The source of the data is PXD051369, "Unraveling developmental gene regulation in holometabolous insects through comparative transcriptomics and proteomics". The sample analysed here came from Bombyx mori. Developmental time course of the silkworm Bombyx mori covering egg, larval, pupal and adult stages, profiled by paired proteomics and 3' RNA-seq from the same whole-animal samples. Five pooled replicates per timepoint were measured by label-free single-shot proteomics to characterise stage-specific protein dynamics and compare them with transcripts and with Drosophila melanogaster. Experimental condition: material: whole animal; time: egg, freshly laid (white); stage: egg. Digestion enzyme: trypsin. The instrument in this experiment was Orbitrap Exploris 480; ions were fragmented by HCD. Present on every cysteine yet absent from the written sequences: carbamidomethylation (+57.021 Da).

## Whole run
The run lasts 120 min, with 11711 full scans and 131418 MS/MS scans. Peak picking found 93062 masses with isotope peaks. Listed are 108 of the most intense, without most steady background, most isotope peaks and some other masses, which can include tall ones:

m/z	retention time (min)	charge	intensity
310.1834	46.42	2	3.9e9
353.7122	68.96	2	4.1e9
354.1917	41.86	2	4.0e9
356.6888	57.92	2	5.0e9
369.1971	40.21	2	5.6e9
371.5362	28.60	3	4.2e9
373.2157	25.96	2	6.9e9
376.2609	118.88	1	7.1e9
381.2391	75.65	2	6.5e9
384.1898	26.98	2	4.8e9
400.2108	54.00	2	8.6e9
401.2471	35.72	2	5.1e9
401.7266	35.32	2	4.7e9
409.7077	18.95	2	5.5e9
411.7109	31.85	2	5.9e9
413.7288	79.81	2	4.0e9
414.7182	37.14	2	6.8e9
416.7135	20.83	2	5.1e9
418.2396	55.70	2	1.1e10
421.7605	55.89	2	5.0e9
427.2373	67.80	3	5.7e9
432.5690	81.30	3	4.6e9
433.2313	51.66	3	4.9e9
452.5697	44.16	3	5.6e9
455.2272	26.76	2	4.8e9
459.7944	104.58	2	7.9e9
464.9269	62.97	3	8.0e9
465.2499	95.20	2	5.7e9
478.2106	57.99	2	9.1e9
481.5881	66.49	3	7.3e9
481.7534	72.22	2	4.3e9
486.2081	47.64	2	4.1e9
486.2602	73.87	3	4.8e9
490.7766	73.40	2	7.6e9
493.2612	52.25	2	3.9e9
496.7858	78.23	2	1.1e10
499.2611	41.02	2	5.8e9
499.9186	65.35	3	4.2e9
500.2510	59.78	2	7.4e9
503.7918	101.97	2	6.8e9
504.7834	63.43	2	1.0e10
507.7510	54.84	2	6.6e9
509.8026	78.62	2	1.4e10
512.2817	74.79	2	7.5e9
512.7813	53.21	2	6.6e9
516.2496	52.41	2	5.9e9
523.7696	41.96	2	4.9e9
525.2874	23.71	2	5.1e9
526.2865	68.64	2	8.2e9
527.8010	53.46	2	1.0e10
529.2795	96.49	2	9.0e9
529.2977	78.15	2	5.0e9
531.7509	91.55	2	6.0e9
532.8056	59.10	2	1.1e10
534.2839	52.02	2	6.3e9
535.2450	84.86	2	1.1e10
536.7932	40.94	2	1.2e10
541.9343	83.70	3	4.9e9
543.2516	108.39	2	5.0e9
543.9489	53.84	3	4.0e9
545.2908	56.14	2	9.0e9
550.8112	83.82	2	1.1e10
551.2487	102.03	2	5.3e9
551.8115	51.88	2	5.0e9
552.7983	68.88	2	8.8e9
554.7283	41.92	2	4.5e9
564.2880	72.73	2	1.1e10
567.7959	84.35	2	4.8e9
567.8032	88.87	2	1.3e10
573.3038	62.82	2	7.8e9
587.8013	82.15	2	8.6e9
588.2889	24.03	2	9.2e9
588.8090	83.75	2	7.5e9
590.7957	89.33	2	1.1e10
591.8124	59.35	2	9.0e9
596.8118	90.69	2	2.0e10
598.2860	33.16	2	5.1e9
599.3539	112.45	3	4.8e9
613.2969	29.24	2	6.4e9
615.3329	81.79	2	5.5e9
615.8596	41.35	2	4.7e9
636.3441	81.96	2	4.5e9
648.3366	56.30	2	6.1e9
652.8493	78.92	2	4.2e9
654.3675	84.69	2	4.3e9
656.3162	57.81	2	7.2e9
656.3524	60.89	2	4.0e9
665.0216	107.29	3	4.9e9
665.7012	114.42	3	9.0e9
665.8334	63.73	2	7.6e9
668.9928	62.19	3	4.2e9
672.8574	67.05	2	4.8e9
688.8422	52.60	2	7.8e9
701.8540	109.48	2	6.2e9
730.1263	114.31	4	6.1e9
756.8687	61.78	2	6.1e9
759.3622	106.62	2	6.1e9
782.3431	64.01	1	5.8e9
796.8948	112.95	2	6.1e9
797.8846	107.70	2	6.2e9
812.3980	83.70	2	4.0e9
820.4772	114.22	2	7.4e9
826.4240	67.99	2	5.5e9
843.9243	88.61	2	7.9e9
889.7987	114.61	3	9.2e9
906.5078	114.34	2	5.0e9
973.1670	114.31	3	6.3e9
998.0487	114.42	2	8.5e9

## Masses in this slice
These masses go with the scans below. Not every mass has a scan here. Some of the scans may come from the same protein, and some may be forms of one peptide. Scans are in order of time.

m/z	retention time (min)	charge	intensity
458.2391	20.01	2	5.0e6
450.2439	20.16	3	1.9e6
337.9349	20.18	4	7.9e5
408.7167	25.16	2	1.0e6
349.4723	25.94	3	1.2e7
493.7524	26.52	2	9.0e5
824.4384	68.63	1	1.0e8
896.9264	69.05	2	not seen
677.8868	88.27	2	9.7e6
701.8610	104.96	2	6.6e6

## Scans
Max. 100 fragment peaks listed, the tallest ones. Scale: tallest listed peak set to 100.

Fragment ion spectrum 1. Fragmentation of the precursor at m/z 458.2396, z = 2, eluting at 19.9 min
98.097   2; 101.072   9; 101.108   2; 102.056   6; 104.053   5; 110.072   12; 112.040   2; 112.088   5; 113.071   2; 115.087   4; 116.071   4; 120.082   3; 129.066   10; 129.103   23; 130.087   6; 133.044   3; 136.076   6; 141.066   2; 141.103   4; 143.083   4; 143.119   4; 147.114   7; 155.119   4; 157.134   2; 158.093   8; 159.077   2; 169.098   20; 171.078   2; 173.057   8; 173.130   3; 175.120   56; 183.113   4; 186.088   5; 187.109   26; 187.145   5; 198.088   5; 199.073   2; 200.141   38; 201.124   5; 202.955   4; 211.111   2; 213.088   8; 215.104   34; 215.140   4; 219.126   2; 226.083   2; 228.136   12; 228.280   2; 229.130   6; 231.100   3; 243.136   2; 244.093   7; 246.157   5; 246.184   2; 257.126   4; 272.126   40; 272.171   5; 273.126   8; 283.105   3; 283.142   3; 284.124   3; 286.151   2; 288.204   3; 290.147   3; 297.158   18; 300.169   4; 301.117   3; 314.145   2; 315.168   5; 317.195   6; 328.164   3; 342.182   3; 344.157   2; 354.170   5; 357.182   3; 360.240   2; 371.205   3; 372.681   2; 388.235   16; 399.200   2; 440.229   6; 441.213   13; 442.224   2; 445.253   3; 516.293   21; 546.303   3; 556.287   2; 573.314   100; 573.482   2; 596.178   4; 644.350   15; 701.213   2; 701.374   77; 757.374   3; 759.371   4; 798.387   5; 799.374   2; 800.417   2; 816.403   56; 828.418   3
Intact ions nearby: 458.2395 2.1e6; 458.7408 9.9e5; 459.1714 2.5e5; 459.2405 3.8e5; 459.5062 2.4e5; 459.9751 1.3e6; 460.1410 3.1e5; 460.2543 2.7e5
Peak assignments:
175.120	y1+ +R
246.157	y2+ +A
317.195	y3+ +A
388.235	y4+ +A
516.293	y6+ +GA
573.314	y7+ +G
644.350	y8+ +A
701.374	y9+ +G
816.403	y10+ +D
215.104	b2+ +VD
272.126	b3+ +G
158.093	y1-NH3+
229.130	y2-NH3+
300.169	y3-NH3+
371.205	y4-NH3+
556.287	y7-NH3+
798.387	y10-H2O+
799.374	y10-NH3+
187.109	a2+
101.072	int. GA-CO
115.087	int. AA-CO
129.066	int. GA
143.083	int. AA
173.057	int. DG
186.088	int. GAG
244.093	int. DGA
257.126	int. AGGA
301.117	int. DGAG
112.088	immonium R-NH3
Peptide call: VDGAGGAAAAR, 99%

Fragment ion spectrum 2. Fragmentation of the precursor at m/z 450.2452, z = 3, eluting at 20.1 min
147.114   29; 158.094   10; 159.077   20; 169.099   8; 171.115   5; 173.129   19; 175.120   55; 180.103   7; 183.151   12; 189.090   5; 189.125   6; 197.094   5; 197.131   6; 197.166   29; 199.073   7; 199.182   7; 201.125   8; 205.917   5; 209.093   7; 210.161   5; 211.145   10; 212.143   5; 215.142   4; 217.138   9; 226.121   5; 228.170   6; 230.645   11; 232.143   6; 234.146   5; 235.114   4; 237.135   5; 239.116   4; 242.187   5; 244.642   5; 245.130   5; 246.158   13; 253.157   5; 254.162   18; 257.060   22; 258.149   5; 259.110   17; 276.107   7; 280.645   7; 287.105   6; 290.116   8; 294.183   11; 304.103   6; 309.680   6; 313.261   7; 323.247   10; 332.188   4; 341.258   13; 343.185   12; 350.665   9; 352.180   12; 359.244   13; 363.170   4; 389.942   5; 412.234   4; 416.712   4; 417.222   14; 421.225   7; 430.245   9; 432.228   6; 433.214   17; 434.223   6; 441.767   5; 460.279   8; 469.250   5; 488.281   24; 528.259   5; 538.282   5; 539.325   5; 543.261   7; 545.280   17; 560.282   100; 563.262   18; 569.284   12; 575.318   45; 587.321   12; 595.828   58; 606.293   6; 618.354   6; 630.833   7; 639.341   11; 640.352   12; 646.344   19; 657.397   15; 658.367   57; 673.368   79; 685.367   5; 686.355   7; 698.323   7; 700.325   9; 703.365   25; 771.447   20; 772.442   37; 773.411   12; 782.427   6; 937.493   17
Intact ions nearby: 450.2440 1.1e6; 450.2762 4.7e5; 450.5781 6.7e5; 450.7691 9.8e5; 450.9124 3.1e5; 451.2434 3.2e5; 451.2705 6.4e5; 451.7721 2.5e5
Peak assignments:
175.120	y1+ +R
246.158	y2+ +A
359.244	y3+ +I
488.281	y4+ +E
244.642	y4++
575.318	y5+ +S
937.493	y8+ +PHQ
469.250	y8++
595.828	y10++ +PR
639.341	y11++ +S
159.077	b2+ +AS
412.234	b4+ +PR
646.344	b6+ +PH
158.094	y1-NH3+
685.367	y6-H2O+
686.355	y6-NH3+
343.185	y6-H2O++
587.321	y10-NH3++
630.833	y11-NH3++
618.354	a6+
703.365	int. PRPHQS
Peptide call: ASPRPHQSEIAR, 99%

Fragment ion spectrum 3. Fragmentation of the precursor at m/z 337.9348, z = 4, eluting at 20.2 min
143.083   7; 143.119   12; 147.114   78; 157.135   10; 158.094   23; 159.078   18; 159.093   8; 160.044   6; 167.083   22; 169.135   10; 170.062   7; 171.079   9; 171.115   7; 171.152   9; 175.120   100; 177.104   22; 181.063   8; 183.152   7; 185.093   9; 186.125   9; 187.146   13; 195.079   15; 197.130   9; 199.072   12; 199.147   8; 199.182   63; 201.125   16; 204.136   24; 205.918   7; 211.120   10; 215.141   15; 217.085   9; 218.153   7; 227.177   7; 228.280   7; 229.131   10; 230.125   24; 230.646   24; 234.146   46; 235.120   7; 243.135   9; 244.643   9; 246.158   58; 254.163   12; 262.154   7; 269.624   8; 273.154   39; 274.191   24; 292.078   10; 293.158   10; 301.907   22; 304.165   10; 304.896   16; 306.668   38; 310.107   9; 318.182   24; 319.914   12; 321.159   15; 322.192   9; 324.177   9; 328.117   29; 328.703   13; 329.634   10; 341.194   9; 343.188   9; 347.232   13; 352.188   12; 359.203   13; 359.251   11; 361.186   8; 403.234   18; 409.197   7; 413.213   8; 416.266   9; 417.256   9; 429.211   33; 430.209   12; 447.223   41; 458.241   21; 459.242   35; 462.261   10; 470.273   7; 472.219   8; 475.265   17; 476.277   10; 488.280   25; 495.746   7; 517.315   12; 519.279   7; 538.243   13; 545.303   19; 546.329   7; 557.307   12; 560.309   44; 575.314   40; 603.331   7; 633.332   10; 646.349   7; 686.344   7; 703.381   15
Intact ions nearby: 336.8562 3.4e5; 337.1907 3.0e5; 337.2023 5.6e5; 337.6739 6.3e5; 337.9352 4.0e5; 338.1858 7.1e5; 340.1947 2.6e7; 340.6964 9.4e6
Same neutral mass as scan 2, in a different charge state and at about the same time. Recurring here: that scan's b2+, b6+, y1+, y2+, y4+, y4++ and y5+.
Peak assignments:
175.120	y1+ +R
246.158	y2+ +A
488.280	y4+ +EI
244.643	y4++
575.314	y5+ +S
703.381	y6+ +Q
352.188	y6++
159.078	b2+ +AS
646.349	b6+
495.746	b9++ +QSE
158.094	y1-NH3+
229.131	y2-NH3+
470.273	y4-H2O+
557.307	y5-H2O+
686.344	y6-NH3+
343.188	y6-H2O++
341.194	int. SPR
519.279	int. RPHQ
Peptide call: ASPRPHQSEIAR, 99%

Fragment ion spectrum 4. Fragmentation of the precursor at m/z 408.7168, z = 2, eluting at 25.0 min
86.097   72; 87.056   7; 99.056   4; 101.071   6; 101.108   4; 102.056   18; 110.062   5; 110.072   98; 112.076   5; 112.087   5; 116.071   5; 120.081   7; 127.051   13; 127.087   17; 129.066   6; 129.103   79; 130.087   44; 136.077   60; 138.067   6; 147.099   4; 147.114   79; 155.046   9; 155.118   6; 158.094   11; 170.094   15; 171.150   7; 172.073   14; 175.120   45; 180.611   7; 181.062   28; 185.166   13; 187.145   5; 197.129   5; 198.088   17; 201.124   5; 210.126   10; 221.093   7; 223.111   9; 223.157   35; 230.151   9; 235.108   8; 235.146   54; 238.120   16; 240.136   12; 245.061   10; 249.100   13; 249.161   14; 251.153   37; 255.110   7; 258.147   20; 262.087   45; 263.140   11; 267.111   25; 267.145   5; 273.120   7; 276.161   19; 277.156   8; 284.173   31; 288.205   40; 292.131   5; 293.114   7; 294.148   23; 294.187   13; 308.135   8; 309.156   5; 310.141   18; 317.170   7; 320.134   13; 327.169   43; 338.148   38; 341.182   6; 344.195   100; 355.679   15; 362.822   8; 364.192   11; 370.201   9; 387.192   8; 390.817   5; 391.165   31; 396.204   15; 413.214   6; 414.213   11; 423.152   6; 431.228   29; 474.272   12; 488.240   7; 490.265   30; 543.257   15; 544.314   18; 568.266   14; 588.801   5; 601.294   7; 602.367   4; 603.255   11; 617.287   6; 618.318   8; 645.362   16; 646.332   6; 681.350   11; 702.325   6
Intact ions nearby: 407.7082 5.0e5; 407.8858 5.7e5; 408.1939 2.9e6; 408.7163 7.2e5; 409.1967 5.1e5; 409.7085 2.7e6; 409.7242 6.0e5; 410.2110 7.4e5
Peak assignments: no assignments
Peptide call: no peptide assigned

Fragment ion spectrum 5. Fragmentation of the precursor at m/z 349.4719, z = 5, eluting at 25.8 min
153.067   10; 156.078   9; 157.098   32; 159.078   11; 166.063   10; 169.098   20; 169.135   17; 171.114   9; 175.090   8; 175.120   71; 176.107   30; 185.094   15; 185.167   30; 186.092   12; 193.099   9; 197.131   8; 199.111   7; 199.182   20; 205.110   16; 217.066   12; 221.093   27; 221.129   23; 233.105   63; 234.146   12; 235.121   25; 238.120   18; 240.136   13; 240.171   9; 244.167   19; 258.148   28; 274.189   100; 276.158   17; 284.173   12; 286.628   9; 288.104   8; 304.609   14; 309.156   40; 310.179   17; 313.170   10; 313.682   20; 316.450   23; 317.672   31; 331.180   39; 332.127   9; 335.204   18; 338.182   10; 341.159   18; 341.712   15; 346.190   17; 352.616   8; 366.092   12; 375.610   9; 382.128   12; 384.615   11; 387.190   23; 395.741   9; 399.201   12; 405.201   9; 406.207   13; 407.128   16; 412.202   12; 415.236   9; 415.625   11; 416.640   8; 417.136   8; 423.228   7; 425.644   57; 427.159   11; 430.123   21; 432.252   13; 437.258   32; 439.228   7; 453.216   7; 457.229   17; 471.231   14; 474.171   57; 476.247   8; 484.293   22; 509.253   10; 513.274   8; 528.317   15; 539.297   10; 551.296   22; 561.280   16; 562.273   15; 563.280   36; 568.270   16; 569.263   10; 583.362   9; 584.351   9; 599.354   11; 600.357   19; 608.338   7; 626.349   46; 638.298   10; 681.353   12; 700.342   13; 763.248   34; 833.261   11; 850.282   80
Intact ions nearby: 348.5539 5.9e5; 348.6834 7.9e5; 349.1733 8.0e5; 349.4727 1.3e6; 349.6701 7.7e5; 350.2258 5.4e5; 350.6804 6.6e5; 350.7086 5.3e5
Peak assignments: no assignments
Peptide call: no peptide assigned

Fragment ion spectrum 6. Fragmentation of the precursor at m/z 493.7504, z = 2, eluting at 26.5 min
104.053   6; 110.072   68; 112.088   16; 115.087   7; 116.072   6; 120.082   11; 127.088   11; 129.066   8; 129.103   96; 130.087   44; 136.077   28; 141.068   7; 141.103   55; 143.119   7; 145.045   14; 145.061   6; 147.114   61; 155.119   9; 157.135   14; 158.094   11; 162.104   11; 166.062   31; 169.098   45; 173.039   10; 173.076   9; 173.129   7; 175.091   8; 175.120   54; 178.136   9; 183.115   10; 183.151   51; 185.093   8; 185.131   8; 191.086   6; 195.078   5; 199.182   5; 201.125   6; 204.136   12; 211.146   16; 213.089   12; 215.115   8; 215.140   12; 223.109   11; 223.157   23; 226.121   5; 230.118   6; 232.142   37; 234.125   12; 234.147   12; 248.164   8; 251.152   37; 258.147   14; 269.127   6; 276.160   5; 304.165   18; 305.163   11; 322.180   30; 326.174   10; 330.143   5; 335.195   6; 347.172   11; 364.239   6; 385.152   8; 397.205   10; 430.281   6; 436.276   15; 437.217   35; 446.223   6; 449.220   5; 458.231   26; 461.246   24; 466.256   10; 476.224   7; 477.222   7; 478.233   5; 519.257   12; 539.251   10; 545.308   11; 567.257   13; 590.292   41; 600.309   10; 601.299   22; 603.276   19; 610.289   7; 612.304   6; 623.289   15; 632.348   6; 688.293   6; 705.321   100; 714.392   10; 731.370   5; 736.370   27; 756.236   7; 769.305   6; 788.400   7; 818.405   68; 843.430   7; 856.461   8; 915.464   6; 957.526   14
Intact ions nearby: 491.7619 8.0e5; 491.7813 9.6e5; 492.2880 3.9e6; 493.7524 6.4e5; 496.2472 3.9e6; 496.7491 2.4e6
Peak assignments:
175.120	y1+ +R
461.246	y4+ +GTQ
590.292	y5+ +E
705.321	y6+ +D
818.405	y7+ +I
915.464	y8+ +P
458.231	y8++
169.098	b2+ +AP
397.205	b4+ +ID
158.094	y1-NH3+
688.293	y6-NH3+
141.103	a2+
326.174	int. PID
112.088	immonium R-NH3
Peptide call: APIDEGTQR, 99%

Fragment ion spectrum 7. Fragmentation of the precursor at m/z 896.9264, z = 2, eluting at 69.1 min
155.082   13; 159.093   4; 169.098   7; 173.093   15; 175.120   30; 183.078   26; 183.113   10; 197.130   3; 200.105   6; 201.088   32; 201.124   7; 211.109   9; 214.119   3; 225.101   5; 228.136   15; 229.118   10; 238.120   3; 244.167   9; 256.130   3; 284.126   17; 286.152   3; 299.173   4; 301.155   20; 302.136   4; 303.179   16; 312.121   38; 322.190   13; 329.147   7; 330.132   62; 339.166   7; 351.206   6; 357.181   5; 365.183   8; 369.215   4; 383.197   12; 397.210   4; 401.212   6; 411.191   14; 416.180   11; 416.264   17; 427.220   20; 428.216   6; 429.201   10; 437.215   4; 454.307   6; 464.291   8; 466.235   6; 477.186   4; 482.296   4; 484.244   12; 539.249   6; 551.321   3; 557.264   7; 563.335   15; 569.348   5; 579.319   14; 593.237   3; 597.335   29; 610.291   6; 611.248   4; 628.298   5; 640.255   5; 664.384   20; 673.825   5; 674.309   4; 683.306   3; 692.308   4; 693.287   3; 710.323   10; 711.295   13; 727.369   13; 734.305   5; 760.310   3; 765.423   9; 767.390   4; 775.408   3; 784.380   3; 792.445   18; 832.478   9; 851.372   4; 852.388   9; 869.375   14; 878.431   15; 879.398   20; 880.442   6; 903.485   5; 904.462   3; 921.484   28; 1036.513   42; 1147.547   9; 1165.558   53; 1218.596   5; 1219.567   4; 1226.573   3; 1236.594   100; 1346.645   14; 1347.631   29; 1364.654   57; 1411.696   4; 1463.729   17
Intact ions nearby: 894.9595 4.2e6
Peak assignments:
175.120	y1+ +R
303.179	y2+ +Q
416.264	y3+ +L
563.335	y4+ +F
664.384	y5+ +T
792.445	y6+ +Q
921.484	y7+ +E
1036.513	y8+ +D
1165.558	y9+ +E
1236.594	y10+ +A
1364.654	y11+ +Q
1463.729	y12+ +V
201.088	b2+ +EA
330.132	b3+ +E
429.201	b4+ +V
557.264	b5+ +Q
628.298	b6+ +A
286.152	y2-NH3+
775.408	y6-NH3+
904.462	y7-NH3+
1147.547	y9-H2O+
1219.567	y10-NH3+
1346.645	y11-H2O+
1347.631	y11-NH3+
673.825	y11-H2O++
183.078	b2-H2O+
312.121	b3-H2O+
411.191	b4-H2O+
539.249	b5-H2O+
610.291	b6-H2O+
173.093	a2+
302.136	a3+
200.105	int. QA
201.124	int. EV-CO
211.109	int. EV-H2O
228.136	int. VQ
229.118	int. EV
299.173	int. VQA
329.147	int. QAE
339.166	int. EVQ-H2O
357.181	int. EVQ
428.216	int. AEVQ
Peptide call: EAEVQAEDEQTFLQR, 99%

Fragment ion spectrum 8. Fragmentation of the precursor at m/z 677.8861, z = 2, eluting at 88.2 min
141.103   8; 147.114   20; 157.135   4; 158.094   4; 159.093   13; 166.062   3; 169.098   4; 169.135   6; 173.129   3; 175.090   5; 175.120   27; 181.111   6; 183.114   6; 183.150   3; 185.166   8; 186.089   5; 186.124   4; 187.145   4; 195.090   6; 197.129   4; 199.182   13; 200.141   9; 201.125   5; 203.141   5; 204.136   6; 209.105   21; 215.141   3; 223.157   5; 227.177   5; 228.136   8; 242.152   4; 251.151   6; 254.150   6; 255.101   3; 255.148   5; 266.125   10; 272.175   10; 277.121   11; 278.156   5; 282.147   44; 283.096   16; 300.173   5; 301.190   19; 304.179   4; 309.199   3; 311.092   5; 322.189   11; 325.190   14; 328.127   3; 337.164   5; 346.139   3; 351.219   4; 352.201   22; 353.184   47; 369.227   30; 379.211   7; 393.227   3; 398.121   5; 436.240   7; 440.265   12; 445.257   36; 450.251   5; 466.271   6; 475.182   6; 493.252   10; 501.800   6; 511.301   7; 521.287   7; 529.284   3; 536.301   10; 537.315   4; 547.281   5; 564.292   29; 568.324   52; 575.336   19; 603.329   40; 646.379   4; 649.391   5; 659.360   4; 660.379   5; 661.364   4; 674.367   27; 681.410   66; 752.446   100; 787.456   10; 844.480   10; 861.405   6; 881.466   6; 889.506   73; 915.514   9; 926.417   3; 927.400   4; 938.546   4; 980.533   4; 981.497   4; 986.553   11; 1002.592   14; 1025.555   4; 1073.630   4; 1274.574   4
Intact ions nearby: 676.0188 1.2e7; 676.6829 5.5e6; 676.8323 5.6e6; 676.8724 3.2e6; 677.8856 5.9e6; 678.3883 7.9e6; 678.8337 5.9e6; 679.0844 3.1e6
Peak assignments:
175.120	y1+ +R
272.175	y2+ +P
369.227	y3+ +P
440.265	y4+ +A
511.301	y5+ +A
568.324	y6+ +G
681.410	y7+ +L
752.446	y8+ +A
889.506	y9+ +H
445.257	y9++
1002.592	y10+ +L
501.800	y10++
1073.630	y11+ +A
537.315	y11++
282.147	b3+ +[-17.0265]-QVA
353.184	b4+ +A
466.271	b5+ +L
603.329	b6+ +H
674.367	b7+ +A
787.456	b8+ +L
844.480	b9+ +G
915.514	b10+ +A
986.553	b11+ +A
158.094	y1-NH3+
255.148	y2-NH3+
351.219	y3-H2O+
352.201	y3-NH3+
183.114	a2+
254.150	a3+
325.190	a4+
575.336	a6+
141.103	int. AP-CO
169.098	int. AP
181.111	int. HA-CO
209.105	int. HA
223.157	int. LH-CO
242.152	int. VAA
251.151	int. LH
322.189	int. ALH
379.211	int. HALG
393.227	int. AALH
Peptide call: [-17.0265]-QVAALHALGAAPPR, 99%

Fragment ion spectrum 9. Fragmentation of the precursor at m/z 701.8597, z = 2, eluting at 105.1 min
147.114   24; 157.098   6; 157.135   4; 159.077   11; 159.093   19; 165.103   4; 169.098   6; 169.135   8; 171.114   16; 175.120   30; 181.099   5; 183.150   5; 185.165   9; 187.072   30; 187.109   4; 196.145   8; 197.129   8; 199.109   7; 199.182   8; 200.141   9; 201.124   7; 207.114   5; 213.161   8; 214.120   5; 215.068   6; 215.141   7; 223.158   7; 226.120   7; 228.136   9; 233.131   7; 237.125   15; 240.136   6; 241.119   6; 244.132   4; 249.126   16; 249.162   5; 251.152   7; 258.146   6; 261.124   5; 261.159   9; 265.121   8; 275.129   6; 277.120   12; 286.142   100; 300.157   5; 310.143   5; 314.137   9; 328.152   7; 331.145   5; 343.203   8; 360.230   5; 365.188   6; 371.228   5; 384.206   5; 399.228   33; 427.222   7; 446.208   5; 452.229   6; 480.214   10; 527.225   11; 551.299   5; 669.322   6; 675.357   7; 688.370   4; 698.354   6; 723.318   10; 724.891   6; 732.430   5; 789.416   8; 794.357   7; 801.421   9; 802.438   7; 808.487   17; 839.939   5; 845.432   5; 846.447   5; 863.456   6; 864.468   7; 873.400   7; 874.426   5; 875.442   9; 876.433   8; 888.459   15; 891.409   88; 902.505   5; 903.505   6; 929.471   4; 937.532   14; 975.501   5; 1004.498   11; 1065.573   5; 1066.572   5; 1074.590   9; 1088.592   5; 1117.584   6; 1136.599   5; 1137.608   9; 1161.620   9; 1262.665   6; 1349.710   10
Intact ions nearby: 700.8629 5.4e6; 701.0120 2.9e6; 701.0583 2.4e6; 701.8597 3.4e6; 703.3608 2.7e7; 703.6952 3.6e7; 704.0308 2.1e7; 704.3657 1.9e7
Peak assignments:
147.114	y1+ +K
365.188	y3+ +SM
480.214	y4+ +D
723.318	y6+ +GW
794.357	y7+ +A
891.409	y8+ +P
446.208	y8++
1004.498	y9+ +I
1117.584	y10+ +L
187.072	b2+ +DA
286.142	b3+ +V
399.228	b4+ +L
873.400	y8-H2O+
159.077	a2+
258.146	a3+
371.228	a4+
226.120	int. PAG
527.225	int. PAGWD
159.093	immonium W
Peptide call: DAVLIPAGWDSMK, 99%

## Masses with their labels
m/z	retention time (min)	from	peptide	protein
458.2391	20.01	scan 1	VDGAGGAAAAR	Dynein light intermediate chain (A0A8R2MBB8)
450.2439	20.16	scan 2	ASPRPHQSEIAR	Dynein light intermediate chain (A0A8R2MBB8)
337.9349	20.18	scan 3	ASPRPHQSEIAR	Dynein light intermediate chain (A0A8R2MBB8)
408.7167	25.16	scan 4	not assigned	-
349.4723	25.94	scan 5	not assigned	-
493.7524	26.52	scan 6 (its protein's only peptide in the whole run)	APIDEGTQR	EGF-like domain-containing protein (A0A8R2GBP3) (rests on one peptide)
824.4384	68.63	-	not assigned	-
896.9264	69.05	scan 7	EAEVQAEDEQTFLQR	Dynein light intermediate chain (A0A8R2MBB8)
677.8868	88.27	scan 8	[-17.0265]-QVAALHALGAAPPR	Dynein light intermediate chain (A0A8R2MBB8)
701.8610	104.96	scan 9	DAVLIPAGWDSMK	Dynein light intermediate chain (A0A8R2MBB8)

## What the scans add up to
- Scans 1, 2, 3, 7, 8 and 9: 5 peptides of Dynein light intermediate chain (A0A8R2MBB8). These scans cover residues 301-313, 348-376, 383-394 and 429-439 of its 464 residues.